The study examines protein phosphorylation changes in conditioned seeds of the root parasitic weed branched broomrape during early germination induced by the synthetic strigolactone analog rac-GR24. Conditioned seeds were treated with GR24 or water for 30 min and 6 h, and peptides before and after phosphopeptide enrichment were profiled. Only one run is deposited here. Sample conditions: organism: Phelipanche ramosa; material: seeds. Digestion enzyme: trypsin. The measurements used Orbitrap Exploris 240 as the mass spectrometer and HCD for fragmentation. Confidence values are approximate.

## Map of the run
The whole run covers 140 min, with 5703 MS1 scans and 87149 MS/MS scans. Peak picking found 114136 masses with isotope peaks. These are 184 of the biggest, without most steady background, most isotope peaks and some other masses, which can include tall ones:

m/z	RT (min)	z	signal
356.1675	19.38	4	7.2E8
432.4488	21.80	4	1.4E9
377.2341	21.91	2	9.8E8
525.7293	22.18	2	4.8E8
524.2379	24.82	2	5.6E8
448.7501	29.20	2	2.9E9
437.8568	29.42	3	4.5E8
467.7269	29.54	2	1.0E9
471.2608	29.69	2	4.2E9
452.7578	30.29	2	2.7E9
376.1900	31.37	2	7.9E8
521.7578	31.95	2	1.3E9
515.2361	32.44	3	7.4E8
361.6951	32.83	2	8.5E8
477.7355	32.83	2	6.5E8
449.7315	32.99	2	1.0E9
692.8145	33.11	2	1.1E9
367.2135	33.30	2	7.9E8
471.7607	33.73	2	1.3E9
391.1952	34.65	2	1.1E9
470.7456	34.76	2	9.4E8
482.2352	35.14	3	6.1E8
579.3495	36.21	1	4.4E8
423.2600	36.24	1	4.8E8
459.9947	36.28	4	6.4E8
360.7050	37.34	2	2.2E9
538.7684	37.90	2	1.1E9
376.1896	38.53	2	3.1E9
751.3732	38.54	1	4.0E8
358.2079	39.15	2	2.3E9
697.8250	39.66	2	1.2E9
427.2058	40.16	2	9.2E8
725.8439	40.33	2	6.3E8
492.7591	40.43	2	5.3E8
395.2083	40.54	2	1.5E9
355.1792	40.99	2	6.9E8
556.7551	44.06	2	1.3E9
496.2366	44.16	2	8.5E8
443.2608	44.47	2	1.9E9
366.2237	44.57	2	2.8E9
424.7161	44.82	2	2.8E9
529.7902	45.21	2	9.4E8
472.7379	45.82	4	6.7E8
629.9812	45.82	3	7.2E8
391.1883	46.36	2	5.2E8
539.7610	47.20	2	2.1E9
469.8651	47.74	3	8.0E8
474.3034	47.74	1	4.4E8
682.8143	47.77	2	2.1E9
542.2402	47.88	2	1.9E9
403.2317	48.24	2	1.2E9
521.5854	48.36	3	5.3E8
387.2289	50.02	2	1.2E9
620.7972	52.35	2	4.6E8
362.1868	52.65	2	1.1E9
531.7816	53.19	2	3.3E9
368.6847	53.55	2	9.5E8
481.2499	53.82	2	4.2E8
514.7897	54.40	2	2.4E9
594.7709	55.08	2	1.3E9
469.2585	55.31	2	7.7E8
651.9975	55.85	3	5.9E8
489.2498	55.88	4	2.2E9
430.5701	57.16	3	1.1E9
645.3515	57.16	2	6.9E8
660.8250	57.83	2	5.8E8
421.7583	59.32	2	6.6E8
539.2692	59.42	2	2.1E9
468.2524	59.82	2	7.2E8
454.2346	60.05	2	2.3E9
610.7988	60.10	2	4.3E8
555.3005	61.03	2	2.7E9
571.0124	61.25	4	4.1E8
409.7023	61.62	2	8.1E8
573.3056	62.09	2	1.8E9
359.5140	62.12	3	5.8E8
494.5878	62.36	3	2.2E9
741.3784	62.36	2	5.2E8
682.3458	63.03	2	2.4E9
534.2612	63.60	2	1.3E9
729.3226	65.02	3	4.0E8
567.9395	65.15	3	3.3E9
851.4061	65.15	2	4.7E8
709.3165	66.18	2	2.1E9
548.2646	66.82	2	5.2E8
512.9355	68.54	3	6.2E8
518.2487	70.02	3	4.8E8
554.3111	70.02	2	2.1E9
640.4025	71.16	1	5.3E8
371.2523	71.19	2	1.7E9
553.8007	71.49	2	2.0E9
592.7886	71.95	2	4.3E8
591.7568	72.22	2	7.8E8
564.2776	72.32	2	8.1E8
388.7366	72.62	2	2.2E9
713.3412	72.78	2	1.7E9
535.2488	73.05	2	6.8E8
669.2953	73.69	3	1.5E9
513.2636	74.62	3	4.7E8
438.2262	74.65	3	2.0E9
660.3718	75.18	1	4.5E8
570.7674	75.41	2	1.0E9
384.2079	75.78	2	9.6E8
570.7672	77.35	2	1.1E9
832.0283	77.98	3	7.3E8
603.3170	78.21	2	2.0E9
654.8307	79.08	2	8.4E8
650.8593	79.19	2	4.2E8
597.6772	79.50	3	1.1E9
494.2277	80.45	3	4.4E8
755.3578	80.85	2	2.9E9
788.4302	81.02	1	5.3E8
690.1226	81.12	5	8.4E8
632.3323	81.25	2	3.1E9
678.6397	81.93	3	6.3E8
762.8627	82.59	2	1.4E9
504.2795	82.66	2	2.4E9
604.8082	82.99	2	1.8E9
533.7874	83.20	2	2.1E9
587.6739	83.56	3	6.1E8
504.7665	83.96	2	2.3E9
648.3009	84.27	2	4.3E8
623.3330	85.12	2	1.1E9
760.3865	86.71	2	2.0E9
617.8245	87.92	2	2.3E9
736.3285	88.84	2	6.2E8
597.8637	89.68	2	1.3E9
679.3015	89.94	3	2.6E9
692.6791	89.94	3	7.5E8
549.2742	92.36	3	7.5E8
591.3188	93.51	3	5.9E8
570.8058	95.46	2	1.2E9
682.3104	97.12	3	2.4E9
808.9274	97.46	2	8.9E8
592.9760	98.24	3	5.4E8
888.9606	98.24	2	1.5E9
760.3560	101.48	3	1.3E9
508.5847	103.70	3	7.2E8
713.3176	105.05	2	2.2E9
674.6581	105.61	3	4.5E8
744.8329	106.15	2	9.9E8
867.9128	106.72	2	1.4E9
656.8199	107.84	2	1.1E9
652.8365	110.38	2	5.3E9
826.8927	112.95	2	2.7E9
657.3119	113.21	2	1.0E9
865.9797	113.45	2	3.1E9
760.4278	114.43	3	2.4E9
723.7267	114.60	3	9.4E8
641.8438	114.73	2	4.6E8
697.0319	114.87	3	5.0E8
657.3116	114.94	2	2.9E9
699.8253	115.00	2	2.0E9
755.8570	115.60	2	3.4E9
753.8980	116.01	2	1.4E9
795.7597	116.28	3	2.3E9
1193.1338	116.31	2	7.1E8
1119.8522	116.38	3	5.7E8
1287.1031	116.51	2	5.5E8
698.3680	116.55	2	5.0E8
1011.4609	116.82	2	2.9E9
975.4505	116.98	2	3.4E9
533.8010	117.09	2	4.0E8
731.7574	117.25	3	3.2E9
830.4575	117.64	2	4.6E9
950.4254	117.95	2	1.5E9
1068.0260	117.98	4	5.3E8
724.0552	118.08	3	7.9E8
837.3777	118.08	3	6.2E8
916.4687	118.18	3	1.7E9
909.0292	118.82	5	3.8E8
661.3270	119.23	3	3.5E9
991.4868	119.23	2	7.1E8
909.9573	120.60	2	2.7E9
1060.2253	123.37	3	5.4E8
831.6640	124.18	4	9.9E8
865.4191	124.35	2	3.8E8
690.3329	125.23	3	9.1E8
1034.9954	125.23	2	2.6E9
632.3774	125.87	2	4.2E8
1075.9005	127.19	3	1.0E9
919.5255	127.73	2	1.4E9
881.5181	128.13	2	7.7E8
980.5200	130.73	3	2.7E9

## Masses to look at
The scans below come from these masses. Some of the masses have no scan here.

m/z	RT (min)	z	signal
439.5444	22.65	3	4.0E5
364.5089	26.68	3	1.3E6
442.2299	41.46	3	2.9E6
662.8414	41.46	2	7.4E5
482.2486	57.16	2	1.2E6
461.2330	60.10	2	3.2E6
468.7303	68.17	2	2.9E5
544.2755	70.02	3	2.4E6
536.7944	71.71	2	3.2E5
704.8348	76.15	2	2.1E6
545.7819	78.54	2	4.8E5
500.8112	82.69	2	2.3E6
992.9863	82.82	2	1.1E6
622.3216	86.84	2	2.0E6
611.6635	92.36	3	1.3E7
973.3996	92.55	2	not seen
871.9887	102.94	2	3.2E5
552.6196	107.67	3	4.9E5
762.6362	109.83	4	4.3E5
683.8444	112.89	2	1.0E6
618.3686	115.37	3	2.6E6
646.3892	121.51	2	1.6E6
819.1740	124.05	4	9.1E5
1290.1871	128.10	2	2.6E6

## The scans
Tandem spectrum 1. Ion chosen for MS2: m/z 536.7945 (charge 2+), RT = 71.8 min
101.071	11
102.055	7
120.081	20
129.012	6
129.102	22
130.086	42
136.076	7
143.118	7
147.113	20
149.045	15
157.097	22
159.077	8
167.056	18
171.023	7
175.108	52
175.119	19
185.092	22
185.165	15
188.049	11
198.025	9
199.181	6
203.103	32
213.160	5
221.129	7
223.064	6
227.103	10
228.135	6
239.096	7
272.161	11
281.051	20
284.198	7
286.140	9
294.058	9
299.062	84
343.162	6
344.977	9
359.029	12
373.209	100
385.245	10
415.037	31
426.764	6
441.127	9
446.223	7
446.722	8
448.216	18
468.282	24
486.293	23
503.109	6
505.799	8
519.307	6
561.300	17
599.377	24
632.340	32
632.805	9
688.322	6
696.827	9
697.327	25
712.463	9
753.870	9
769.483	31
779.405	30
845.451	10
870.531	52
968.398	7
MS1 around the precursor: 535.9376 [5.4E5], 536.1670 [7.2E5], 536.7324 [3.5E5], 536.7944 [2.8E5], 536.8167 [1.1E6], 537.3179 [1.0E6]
Ions assigned: -
Interpretation: no confident match

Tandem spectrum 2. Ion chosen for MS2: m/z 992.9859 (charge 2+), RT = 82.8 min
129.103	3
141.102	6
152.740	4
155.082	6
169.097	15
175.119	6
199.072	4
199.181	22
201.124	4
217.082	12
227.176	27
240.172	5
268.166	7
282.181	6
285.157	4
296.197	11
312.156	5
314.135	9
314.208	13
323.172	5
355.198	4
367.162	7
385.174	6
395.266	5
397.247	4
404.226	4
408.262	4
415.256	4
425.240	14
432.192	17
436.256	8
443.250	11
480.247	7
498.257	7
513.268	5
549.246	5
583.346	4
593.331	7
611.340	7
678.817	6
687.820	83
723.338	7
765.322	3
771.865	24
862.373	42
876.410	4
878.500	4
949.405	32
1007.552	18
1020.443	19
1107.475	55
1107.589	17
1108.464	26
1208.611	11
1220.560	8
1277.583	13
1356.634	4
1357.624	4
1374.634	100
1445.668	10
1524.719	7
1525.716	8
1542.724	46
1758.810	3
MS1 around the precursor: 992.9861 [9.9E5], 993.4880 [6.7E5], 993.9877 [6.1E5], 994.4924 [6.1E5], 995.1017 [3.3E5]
Ions assigned:
y1 +R 175.119
y4 +ENM 549.246
y6 +SE 765.322
y7 +P 862.373
y8 +S 949.405
y9 +A 1020.443
y10 +S 1107.475
y11 +I 1220.560
y12 +G 1277.583
y13 +P 1374.634
y13(2+) 687.820
y14 +A 1445.668
y14(2+) 723.338
y15 +P 1542.724
y15(2+) 771.865
y17 +SE 1758.810
b2 +LL 227.176
b3 +S 314.208
b4 +E 443.250
b6 +PA 611.340
b9 +PGI 878.500
y13-18 1356.634
y13-18(2+) 678.817
y15-18 1524.719
b3-18 296.197
b4-18 425.240
b6-18 593.331
a2 199.181
a4 415.256
a6 583.346
internal PA-28 141.102
internal PG 155.082
internal PA 169.097
internal SE-18 199.072
internal LS 201.124
internal SE 217.082
internal PGI 268.166
internal SEP 314.135
internal PAPG 323.172
internal PGIS 355.198
internal SEPA 385.174
internal PAPGI 436.256
internal PGISAS 513.268
y15-18 isotope 1525.716
Interpretation: LLSEPAPGISASPSEENMR
Confidence: firm
Lower-ranked matches: none in contention

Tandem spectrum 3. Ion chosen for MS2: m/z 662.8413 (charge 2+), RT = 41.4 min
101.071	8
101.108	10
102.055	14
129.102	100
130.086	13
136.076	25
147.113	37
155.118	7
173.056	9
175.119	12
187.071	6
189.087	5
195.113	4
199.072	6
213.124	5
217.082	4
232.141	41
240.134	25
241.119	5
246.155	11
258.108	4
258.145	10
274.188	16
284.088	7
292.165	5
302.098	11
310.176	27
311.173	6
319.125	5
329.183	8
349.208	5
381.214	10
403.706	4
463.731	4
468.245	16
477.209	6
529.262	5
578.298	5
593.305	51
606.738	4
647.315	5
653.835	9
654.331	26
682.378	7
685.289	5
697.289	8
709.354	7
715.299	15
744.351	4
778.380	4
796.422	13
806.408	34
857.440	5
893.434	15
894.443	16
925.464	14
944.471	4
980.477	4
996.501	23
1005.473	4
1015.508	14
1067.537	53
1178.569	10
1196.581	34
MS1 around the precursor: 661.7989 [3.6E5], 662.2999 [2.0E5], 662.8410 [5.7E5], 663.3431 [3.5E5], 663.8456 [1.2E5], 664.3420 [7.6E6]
Ions assigned:
y1 +K 147.113
y2 +Y 310.176
y3 +A 381.214
y4 +S 468.245
y6 +TL 682.378
y7 +N 796.422
y8 +E 925.464
y9 +A 996.501
y10 +A 1067.537
y11 +E 1196.581
b2 +KE 258.145
b3 +A 329.183
b5 +AE 529.262
b7 +NT 744.351
b8 +L 857.440
b9 +S 944.471
b10 +A 1015.508
b11 +Y 1178.569
y1-18 129.102
y1-17 130.086
y2-18 292.165
b2-18 240.134
b2-17 241.119
b3-18 311.173
b9-18(2+) 463.731
a1 101.108
prec-18(2+) 653.835
prec-17(2+) 654.331
immonium E 102.055
immonium Y 136.076
Interpretation: KEAAENTLSAYK
Confidence: firm
Lower-ranked matches: none in contention
Likely co-fragmented peptide: DGEQSPGATMTTK (2+), giving b2 173.056, b3 302.098, y3 349.208, y7 709.354, y8 806.408

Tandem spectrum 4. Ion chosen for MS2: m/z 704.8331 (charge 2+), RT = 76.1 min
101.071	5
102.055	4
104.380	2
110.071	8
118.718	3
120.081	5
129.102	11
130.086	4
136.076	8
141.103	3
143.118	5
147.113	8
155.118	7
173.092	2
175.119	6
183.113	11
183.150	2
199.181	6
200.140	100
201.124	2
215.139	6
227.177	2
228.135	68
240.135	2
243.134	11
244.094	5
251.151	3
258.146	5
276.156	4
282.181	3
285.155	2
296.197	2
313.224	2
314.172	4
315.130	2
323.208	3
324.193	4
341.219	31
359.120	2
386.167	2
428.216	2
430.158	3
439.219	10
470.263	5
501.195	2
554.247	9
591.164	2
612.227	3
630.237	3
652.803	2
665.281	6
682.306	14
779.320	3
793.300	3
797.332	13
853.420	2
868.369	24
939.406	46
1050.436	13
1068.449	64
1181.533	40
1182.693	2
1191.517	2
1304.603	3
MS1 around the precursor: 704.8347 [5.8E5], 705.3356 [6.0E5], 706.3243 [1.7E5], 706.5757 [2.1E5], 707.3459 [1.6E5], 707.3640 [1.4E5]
Ions assigned:
y1 +K 147.113
y2 +E 276.156
y3 +Y 439.219
y4 +D 554.247
y5 +Q 682.306
y6 +D 797.332
y7 +A 868.369
y8 +A 939.406
y9 +E 1068.449
y10 +I 1181.533
b2 +NL 228.135
b3 +I 341.219
b4 +E 470.263
y1-18 129.102
y1-17 130.086
y2-18 258.146
y5-17 665.281
y6-18 779.320
y9-18 1050.436
b3-18 323.208
b3-17 324.193
a2 200.140
a3 313.224
internal LI-28 199.181
internal IE-28 215.139
internal LI 227.177
internal IE 243.134
internal DQ 244.094
internal IEA 314.172
internal ADQ 315.130
internal DQD 359.120
internal AADQ 386.167
internal ADQD 430.158
immonium Q 101.071
immonium E 102.055
immonium Y 136.076
Interpretation: NLIEAADQDYEK
Confidence: firm
Lower-ranked matches: none in contention

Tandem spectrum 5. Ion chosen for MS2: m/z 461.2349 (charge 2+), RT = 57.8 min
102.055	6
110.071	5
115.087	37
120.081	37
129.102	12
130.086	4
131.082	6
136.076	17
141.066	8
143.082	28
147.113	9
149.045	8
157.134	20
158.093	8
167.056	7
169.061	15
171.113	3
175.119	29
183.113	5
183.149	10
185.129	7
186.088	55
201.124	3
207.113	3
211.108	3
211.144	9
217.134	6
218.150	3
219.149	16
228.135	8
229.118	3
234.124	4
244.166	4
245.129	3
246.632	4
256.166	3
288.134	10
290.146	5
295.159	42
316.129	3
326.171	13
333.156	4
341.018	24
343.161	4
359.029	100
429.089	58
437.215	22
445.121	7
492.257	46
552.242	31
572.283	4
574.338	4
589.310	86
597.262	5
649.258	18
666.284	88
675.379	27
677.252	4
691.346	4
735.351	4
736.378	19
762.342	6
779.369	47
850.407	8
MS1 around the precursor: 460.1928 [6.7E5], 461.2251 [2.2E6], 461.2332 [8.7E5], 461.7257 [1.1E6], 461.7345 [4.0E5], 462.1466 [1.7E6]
Ions assigned:
y1 +R 175.119
y4 +PYG 492.257
y4(2+) 246.632
y5 +P 589.310
y5(2+) 295.159
y6 +F 736.378
b2 +AN 186.088
b3 +F 333.156
y5-17 572.283
b2-17 169.061
b3-17 316.129
a2 158.093
immonium F 120.081
immonium Y 136.076
Interpretation: ANFPPYGR
Confidence: firm
Lower-ranked matches: none in contention

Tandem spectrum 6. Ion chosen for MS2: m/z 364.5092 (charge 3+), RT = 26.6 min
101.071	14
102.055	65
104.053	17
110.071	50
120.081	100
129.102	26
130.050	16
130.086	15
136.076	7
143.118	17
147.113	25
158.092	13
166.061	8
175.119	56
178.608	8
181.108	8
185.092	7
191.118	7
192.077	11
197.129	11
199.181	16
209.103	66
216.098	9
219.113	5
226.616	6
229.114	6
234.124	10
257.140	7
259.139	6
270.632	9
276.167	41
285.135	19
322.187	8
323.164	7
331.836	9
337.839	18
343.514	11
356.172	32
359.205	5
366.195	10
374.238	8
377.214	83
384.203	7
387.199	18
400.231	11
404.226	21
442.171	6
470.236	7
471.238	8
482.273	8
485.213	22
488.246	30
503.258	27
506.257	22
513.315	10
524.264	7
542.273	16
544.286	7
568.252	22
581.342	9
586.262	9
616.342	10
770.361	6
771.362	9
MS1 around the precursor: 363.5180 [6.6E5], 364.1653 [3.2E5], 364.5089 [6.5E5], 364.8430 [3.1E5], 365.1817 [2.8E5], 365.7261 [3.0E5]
Ions assigned:
y1 +R 175.119
y2 +T 276.167
y3 +T 377.214
y4 +E 506.257
b2 +AH 209.103
b3 +F 356.172
b4 +E 485.213
b5 +T 586.262
y1-17 158.092
y2-17 259.139
y3-18 359.205
y4-18 488.246
b5-18 568.252
a2 181.108
internal HF-28 257.140
internal HF 285.135
immonium E 102.055
immonium H 110.071
immonium F 120.081
Interpretation: AHFETETTR
Confidence: firm
Lower-ranked matches: none in contention

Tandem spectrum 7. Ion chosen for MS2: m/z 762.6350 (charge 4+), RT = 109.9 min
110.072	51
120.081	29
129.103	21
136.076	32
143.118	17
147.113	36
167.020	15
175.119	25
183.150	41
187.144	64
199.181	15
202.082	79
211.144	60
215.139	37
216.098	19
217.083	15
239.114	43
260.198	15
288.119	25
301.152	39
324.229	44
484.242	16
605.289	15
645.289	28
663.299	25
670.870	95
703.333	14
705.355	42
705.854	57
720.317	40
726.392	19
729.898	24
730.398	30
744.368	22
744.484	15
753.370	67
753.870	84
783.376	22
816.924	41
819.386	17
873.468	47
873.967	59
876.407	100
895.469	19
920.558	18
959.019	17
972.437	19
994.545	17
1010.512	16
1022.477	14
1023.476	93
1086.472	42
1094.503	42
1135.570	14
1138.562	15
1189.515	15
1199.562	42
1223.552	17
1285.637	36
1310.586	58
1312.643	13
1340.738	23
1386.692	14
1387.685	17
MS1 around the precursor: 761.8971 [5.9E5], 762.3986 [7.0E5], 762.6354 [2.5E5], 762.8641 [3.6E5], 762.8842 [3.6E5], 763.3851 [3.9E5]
Ions assigned: -
Interpretation: no peptide assigned

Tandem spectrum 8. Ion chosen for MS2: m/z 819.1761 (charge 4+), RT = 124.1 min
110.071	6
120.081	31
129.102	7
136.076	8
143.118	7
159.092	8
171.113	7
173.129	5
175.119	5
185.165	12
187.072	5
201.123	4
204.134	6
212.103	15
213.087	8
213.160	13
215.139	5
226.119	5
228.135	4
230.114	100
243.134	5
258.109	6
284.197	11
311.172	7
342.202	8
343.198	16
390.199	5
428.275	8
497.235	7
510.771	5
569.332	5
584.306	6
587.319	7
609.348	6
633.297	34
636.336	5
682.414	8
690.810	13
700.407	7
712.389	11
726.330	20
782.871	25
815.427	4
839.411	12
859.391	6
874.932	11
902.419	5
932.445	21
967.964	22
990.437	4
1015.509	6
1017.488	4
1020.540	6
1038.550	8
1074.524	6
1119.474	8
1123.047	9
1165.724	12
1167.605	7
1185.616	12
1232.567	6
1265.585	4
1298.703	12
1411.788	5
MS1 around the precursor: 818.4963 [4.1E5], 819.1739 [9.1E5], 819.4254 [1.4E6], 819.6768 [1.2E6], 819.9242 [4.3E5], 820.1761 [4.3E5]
Ions assigned:
y1 +R 175.119
y3 +RP 428.275
y10 1265.585
y10(2+) 633.297
y11(2+) +N[+0.9840] 690.810
y12(2+) +A 726.330
y13(2+) +L 782.871
y14(2+) +I 839.411
y15(2+) +A 874.932
y16(2+) +D 932.445
y17(2+) +A 967.964
y19(2+) +NV 1074.524
y20(2+) +P 1123.047
b2 +VL 213.160
b3 +E 342.202
b5 +IN 569.332
b6 +L 682.414
a2 185.165
internal VA-28 143.118
internal VA 171.113
internal VT-28 173.129
internal AD 187.072
internal VT 201.123
internal PN 212.103
internal LE-28 215.139
internal IN 228.135
internal LE 243.134
internal ADA 258.109
internal PNV 311.172
internal PNVAD 497.235
immonium H 110.071
immonium F 120.081
immonium Y 136.076
Interpretation: VLEINLVTFPNVADAILAN[+0.9840]GMFSHYDRPR
Confidence: firm
Lower-ranked matches: none in contention

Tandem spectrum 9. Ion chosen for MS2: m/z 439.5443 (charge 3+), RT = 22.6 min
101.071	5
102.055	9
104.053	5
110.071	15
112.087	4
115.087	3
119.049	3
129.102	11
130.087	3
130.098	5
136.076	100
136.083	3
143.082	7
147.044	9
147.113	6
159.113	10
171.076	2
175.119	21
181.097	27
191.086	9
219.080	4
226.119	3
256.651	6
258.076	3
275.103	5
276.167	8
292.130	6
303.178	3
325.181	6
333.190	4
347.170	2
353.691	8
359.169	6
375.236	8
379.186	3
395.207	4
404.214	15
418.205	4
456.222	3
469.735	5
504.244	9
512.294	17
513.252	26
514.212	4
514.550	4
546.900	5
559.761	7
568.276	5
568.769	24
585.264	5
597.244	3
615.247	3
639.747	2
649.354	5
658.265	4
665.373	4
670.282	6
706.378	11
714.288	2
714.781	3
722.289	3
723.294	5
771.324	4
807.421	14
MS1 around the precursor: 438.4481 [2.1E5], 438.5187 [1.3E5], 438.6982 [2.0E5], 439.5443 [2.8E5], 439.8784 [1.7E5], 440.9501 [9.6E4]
Ions assigned:
y1 +R 175.119
y2 +T 276.167
y3 +V 375.236
y4 +H 512.294
y4(2+) 256.651
y5 +H 649.354
y5(2+) 325.181
y6 +G 706.378
y6(2+) 353.691
y7 +T 807.421
y7(2+) 404.214
y8(2+) +M 469.735
y9(2+) +S 513.252
b2 +YQ 292.130
y7-18(2+) 395.207
y9-18(2+) 504.244
y10-18(2+) 568.276
y10-17(2+) 568.769
b2-17 275.103
internal SM-28 191.086
internal SM 219.080
immonium Q 101.071
immonium M 104.053
immonium H 110.071
immonium R-17 112.087
immonium Y 136.076
Interpretation: YQSMTGHHVTR
Confidence: firm
Lower-ranked matches: none in contention

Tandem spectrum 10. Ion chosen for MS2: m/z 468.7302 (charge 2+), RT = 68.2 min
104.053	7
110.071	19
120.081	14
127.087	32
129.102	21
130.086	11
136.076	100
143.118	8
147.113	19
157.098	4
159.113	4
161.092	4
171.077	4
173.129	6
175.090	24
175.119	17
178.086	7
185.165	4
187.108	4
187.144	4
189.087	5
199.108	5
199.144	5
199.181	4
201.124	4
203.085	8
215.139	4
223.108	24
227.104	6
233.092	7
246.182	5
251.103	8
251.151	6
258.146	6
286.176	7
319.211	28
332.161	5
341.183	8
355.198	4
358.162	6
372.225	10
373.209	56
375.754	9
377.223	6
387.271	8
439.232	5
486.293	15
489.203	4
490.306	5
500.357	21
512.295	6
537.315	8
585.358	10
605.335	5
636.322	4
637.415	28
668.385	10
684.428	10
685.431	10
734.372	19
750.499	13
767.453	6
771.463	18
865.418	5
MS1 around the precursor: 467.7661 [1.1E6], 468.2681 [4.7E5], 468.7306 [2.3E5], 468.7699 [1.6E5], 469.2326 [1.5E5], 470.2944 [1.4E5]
Ions assigned:
y1 +K 147.113
y2 +V 246.182
y3 +M 377.223
y4 +I 490.306
y5 +D 605.335
y6 +E 734.372
y7 +M 865.418
b2 +AM 203.085
y1-18 129.102
y1-17 130.086
a2 175.090
immonium M 104.053
Interpretation: AMEDIMVK
Confidence: firm
Lower-ranked matches: none in contention

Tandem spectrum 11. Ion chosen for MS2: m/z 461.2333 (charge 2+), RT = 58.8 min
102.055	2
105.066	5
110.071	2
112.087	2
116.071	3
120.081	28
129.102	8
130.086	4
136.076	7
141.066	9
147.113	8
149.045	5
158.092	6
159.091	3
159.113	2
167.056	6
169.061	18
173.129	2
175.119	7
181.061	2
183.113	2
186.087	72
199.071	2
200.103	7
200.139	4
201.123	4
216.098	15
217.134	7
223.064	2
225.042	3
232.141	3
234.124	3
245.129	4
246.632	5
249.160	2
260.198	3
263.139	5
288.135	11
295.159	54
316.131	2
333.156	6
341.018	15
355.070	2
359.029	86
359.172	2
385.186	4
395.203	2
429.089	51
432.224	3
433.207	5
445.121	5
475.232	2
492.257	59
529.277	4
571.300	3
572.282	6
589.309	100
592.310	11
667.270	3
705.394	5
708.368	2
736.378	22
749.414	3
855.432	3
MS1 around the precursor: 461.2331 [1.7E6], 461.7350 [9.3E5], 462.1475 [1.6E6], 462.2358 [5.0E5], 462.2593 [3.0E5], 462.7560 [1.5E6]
The same precursor as scan 5. Shared peaks include scan 5's b2, b3, y1, y4, y4(2+), y5, y5(2+) and y6.
Ions assigned:
y1 +R 175.119
y2 +G 232.141
y3 +Y 395.203
y4 +P 492.257
y4(2+) 246.632
y5 +P 589.309
y5(2+) 295.159
y6 +F 736.378
b2 +AN 186.087
b3 +F 333.156
y4-17 475.232
y5-17 572.282
b2-17 169.061
b3-17 316.131
a2 158.092
internal FP-28 217.134
internal FP 245.129
internal NFP 359.172
immonium R-17 112.087
immonium F 120.081
immonium Y 136.076
Interpretation: ANFPPYGR
Confidence: firm
Lower-ranked matches: none in contention

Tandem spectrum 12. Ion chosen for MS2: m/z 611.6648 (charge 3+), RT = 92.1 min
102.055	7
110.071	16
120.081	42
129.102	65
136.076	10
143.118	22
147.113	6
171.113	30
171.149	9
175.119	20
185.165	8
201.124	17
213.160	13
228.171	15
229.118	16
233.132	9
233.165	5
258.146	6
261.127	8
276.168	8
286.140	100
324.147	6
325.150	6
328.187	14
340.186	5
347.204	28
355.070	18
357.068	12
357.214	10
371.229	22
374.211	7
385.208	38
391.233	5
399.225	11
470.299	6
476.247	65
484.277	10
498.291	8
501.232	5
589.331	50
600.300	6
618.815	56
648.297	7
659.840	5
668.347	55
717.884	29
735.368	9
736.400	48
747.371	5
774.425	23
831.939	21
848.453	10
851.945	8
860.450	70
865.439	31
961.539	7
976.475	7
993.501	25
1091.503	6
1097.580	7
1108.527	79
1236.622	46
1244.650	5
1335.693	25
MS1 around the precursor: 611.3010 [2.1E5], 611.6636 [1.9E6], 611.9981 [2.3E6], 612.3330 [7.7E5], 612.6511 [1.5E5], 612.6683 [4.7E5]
Ions assigned: -
Interpretation: no peptide assigned

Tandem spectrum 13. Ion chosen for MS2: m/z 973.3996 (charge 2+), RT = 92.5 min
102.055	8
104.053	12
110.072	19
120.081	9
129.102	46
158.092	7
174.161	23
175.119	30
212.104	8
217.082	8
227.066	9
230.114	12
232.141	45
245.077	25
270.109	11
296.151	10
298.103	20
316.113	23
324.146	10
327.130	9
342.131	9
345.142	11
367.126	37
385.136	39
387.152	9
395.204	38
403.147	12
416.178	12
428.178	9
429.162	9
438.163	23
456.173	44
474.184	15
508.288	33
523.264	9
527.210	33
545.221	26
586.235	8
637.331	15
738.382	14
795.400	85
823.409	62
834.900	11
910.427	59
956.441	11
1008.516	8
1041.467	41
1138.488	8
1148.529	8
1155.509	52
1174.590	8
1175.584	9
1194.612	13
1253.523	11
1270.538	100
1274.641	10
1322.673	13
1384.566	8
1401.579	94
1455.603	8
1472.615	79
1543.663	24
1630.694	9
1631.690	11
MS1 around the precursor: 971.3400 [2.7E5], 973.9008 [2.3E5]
Ions assigned: -
Interpretation: not identified

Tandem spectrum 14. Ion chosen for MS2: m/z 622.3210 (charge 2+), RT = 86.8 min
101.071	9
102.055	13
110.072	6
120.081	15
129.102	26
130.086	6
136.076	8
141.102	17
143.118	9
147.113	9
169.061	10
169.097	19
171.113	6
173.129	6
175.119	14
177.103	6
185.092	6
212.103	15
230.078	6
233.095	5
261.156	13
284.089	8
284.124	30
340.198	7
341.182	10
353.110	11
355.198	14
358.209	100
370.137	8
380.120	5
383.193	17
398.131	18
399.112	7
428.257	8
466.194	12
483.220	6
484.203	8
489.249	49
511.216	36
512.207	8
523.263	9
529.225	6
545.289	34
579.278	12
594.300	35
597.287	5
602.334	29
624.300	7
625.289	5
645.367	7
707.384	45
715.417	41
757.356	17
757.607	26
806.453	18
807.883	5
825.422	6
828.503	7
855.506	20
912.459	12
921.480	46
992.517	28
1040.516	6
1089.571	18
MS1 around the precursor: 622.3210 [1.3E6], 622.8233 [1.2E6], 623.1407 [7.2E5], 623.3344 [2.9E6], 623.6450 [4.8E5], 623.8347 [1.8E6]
Ions assigned:
y1 +K 147.113
y2 +N 261.156
y3 +P 358.209
y4 +M 489.249
y5 +I 602.334
y6 +L 715.417
y7 +L 828.503
b5 529.225
y1-18 129.102
y1-17 130.086
y3-18 340.198
y3-17 341.182
b2-18 169.061
b3-18 284.089
b4-18 398.131
b4-17 399.112
b5-18 511.216
b6-18 624.300
b6-17 625.289
a1 102.055
Interpretation: EGDNLLIMPNK
Confidence: firm
Lower-ranked matches: none in contention

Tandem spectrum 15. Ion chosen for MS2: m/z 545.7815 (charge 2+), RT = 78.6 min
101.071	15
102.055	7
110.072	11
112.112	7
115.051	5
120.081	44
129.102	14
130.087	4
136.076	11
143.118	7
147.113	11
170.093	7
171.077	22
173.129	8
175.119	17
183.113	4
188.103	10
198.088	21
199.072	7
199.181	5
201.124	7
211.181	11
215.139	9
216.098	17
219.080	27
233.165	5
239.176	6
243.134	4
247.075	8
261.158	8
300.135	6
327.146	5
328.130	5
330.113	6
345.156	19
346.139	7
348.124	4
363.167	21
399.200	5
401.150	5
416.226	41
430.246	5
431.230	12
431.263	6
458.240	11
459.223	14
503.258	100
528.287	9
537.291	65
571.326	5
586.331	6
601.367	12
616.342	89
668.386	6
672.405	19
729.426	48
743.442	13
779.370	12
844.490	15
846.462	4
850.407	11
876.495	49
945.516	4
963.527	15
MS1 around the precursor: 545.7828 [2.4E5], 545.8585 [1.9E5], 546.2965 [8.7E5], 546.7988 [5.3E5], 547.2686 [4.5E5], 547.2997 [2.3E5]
Ions assigned:
y1 +K 147.113
y2 +N 261.158
y4 +GL 431.263
y6 +GL 601.367
y7 +A 672.405
y8 +A 743.442
y9 +T 844.490
b2 +DM 247.075
b3 +T 348.124
y1-18 129.102
y1-17 130.087
b3-18 330.113
b4-18 401.150
a2 219.080
Interpretation: DMTAAGLGLNK
Confidence: good
Lower-ranked matches: none in contention

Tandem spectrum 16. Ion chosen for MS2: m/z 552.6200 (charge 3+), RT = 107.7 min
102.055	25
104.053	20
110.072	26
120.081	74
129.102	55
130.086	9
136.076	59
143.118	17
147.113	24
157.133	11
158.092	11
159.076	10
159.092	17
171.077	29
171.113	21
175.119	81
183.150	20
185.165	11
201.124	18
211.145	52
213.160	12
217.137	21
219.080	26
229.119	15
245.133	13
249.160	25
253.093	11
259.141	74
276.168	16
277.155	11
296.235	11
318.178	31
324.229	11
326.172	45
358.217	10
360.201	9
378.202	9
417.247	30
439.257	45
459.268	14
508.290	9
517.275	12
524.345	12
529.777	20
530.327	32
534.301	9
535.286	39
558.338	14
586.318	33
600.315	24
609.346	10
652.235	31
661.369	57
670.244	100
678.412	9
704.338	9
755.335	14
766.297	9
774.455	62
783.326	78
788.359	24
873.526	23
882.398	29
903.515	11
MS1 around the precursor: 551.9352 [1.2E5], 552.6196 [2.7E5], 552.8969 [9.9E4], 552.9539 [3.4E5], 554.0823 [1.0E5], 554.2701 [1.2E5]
Ions assigned:
y1 +K 147.113
y3 +GN 318.178
y4 +V 417.247
y5 +L 530.327
y6 +M 661.369
y7 +I 774.455
y8 +V 873.526
b2 +DH 253.093
b6 670.244
b7 +I 783.326
b8 +V 882.398
y1-18 129.102
y1-17 130.086
b6-18 652.235
b7-17 766.297
a7 755.335
internal IML 358.217
immonium M 104.053
immonium H 110.072
Interpretation: DHTDSNIVIMLVGNK
Confidence: firm
Lower-ranked matches: none in contention

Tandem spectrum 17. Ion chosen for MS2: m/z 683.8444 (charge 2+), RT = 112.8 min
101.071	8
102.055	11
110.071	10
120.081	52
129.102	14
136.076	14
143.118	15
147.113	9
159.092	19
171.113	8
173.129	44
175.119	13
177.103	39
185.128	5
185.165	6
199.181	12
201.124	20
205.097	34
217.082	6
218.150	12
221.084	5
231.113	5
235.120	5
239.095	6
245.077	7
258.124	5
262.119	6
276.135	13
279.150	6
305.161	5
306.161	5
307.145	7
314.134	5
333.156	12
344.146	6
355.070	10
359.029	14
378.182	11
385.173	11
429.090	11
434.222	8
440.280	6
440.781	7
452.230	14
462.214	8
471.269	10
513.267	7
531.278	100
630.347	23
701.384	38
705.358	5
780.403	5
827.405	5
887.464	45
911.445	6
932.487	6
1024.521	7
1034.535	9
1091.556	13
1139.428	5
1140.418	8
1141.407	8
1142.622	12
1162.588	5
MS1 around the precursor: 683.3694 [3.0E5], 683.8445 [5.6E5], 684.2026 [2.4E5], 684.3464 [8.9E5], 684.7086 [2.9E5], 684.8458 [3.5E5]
Ions assigned:
y1 +K 147.113
y2 +A 218.150
y4 +SE 434.222
y5 +P 531.278
y6 +V 630.347
y7 +A 701.384
y8 +W 887.464
y9 +F 1034.535
y10 +G 1091.556
y11 +A 1162.588
b2 +GF 205.097
b3 +A 276.135
b4 +G 333.156
y1-18 129.102
y2-17 201.124
y5-18 513.267
b3-18 258.124
b5-18 462.214
a2 177.103
a4 305.161
internal AV-28 143.118
internal AV 171.113
internal SE 217.082
internal PSE 314.134
internal PSEA 385.173
immonium E 102.055
immonium F 120.081
immonium W 159.092
Interpretation: GFAGFWAVPSEAK
Confidence: firm
Lower-ranked matches: none in contention

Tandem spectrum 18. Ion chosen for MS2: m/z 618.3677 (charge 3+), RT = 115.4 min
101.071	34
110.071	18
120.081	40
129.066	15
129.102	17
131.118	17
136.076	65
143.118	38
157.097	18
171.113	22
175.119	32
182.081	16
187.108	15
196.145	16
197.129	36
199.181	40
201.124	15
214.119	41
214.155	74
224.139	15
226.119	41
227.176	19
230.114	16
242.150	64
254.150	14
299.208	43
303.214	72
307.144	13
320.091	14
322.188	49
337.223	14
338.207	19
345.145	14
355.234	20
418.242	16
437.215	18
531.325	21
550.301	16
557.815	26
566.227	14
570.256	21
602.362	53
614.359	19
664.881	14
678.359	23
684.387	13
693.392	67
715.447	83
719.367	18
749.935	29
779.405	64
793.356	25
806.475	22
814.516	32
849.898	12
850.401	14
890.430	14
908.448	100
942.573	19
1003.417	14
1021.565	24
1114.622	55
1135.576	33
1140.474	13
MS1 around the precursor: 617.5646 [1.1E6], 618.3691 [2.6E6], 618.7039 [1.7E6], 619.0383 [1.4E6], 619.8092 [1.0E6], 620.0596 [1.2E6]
Ions assigned:
y1 +R 175.119
y2 +K 303.214
y3 +D 418.242
y4 +L 531.325
y5 +A 602.362
y6 +L 715.447
y7 +V 814.516
y8 +Q 942.573
y10 +GD 1114.622
y10(2+) 557.815
y11(2+) +I 614.359
y12(2+) +T 664.881
y13(2+) +G 693.392
y14(2+) +I 749.935
y15(2+) +L 806.475
b2 +QL 242.150
b3 +L 355.234
y13-18(2+) 684.387
b2-18 224.139
b3-18 337.223
b3-17 338.207
b10-18 1021.565
a1 101.071
a2 214.155
internal IG-28 143.118
internal IG 171.113
internal LL-28 199.181
internal LL 227.176
Interpretation: QLLIGTIGDQVLALDKR
Confidence: firm
Lower-ranked matches: none in contention

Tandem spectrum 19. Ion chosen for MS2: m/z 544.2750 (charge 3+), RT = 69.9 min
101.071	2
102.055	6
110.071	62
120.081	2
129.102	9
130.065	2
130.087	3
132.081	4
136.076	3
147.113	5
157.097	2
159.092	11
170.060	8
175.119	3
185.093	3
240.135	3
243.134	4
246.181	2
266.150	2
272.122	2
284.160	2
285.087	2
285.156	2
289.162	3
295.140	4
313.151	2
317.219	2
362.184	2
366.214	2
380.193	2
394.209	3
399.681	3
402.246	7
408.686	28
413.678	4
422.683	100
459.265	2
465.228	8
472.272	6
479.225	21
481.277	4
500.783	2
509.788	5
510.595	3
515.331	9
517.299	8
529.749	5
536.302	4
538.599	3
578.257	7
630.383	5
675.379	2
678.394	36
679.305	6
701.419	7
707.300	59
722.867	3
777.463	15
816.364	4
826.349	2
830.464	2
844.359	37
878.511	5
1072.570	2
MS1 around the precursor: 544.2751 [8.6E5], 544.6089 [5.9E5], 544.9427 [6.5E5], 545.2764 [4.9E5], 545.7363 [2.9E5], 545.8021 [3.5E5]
Ions assigned: -
Interpretation: unknown

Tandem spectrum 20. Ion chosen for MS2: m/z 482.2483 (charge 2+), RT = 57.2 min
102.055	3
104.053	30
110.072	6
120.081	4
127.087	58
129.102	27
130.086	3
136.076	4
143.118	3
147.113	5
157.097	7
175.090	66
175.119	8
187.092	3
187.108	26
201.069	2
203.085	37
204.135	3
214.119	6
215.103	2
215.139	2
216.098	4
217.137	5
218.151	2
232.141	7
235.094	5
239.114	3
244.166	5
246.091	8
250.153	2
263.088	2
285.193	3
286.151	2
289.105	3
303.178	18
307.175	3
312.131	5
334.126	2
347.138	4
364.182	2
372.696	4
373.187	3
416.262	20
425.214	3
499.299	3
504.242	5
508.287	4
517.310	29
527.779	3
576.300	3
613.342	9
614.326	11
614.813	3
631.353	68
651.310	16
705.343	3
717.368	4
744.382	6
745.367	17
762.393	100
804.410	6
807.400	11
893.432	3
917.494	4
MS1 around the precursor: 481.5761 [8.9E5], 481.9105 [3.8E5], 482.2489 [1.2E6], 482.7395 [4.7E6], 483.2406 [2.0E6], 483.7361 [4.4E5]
Ions assigned:
y1 +K 147.113
y2 +A 218.151
y5 +GND 504.242
y6 +F 651.310
y8 +GV 807.400
b2 +GV 157.097
b3 +G 214.119
y1-17 130.086
a2 129.102
immonium F 120.081
Interpretation: GVGVFGNDAK
Confidence: good
Lower-ranked matches: none in contention

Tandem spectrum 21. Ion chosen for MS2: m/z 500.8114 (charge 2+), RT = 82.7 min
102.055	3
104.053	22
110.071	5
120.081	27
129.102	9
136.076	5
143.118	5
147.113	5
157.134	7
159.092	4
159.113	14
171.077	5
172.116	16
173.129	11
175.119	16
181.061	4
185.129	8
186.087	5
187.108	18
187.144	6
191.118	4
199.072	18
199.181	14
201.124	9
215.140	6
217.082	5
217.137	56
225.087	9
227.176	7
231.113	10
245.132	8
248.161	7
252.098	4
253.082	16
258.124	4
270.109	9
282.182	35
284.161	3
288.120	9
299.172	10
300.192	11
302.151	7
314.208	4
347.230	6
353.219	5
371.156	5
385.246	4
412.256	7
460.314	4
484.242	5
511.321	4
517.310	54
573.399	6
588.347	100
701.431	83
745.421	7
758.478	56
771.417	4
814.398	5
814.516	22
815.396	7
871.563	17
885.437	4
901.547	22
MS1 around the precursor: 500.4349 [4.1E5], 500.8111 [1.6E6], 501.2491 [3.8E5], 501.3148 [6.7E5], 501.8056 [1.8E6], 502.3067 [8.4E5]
Ions assigned:
y1 +R 175.119
y5 517.310
y6 +A 588.347
y7 +L 701.431
y8 +I 814.516
y9 +S 901.547
b2 +VS 187.108
b3 +I 300.192
b3-18 282.182
a2 159.113
internal LA-28 157.134
internal SI-28 173.129
internal LA 185.129
internal TL-28 187.144
internal IL-28 199.181
internal SI 201.124
internal TL 215.140
internal IL 227.176
internal SIL 314.208
internal SILA 385.246
Interpretation: VSILAGTLAR
Confidence: firm
Lower-ranked matches: none in contention

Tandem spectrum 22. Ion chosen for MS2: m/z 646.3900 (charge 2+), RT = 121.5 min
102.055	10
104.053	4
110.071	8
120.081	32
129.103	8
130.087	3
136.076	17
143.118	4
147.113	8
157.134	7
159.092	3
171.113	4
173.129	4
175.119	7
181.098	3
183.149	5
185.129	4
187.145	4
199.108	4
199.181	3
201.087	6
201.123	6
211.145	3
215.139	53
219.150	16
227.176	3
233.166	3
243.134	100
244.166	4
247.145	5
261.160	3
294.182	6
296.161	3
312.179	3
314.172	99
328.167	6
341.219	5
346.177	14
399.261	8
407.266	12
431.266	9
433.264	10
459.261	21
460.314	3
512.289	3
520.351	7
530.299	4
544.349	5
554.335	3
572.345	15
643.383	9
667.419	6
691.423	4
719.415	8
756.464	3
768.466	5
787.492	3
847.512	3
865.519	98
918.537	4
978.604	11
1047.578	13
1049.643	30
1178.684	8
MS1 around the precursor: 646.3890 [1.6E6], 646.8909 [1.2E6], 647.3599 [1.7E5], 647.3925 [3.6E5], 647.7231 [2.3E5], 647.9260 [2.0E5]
Ions assigned:
y1 +K 147.113
y2 +F 294.182
y3 +L 407.266
y4 +I 520.351
y5 +F 667.419
y6 +T 768.466
y7 +P 865.519
y7(2+) 433.264
y8 +L 978.604
y9 +A 1049.643
y10 +E 1178.684
b2 +IE 243.134
b3 +A 314.172
y1-18 129.103
y1-17 130.087
y7-18 847.512
b3-18 296.161
a2 215.139
internal AL-28 157.134
internal PT-28 171.113
internal PT-18 181.098
internal LP-28 183.149
internal AL 185.129
internal PT 199.108
internal IL-28 199.181
internal EA 201.087
internal LP 211.145
internal IL 227.176
internal FI-28 233.166
internal FI 261.160
internal PTF-18 328.167
internal PTF 346.177
internal LPTF 459.261
internal PTFIL 572.345
internal PTFILF 719.415
immonium E 102.055
immonium F 120.081
Interpretation: IEALPTFILFK
Confidence: tentative
Lower-ranked matches: IEALPTFIIFK [tentative]
Mass alone cannot separate the I and L versions.

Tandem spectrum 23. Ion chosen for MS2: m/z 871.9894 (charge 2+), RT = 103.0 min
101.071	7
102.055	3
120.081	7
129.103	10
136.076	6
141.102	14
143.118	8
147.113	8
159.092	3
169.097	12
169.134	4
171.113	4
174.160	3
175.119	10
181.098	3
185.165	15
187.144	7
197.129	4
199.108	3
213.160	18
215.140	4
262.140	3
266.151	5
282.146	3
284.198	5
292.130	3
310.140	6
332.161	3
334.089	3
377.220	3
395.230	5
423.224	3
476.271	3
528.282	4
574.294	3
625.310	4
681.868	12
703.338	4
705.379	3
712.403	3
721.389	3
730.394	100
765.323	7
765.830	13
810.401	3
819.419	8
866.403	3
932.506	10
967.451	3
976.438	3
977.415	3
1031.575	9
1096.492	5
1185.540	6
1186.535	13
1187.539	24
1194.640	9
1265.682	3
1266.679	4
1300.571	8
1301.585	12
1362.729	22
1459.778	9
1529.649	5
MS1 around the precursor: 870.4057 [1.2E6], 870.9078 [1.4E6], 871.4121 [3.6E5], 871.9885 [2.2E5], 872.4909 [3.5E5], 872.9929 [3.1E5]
Ions assigned:
y1 +K 147.113
y2 +D 262.140
y4 +TL 476.271
y6 +TQ 705.379
y7 +N 819.419
y8 +L 932.506
y9 +V 1031.575
y10 +Y 1194.640
y11 +A 1265.682
y12 +P 1362.729
y12(2+) 681.868
y13 +P 1459.778
y13(2+) 730.394
b2 +LV 213.160
b3 +A 284.198
b7 712.403
y1-18 129.103
y13-18(2+) 721.389
a2 185.165
internal AP-28 141.102
internal VA-28 143.118
internal AP 169.097
internal VA 171.113
internal TL-28 187.144
internal TL-18 197.129
internal TL 215.140
internal APP 266.151
internal PAY 332.161
internal PPAYV 528.282
immonium Q 101.071
immonium Y 136.076
y11 isotope 1266.679
Interpretation: LVAPPAYVLNTQTLDK
Confidence: firm
Lower-ranked matches: none in contention

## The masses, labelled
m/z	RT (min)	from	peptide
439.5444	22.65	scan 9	YQSMTGHHVTR
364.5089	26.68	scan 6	AHFETETTR
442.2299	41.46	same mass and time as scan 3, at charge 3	KEAAENTLSAYK
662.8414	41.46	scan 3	KEAAENTLSAYK
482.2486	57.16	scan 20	GVGVFGNDAK
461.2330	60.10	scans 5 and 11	ANFPPYGR
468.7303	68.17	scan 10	AMEDIMVK
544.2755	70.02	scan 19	unlabelled
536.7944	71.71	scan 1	unlabelled
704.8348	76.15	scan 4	NLIEAADQDYEK
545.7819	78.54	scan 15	DMTAAGLGLNK
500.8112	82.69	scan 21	VSILAGTLAR
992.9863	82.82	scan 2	LLSEPAPGISASPSEENMR
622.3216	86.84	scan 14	EGDNLLIMPNK
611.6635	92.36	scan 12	unlabelled
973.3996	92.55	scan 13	unlabelled
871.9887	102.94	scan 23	LVAPPAYVLNTQTLDK
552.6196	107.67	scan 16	DHTDSNIVIMLVGNK
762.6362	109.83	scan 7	unlabelled
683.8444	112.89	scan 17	GFAGFWAVPSEAK
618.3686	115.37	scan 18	QLLIGTIGDQVLALDKR
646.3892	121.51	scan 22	IEALPTFILFK (I or L uncertain)
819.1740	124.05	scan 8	VLEINLVTFPNVADAILAN[+0.9840]GMFSHYDRPR
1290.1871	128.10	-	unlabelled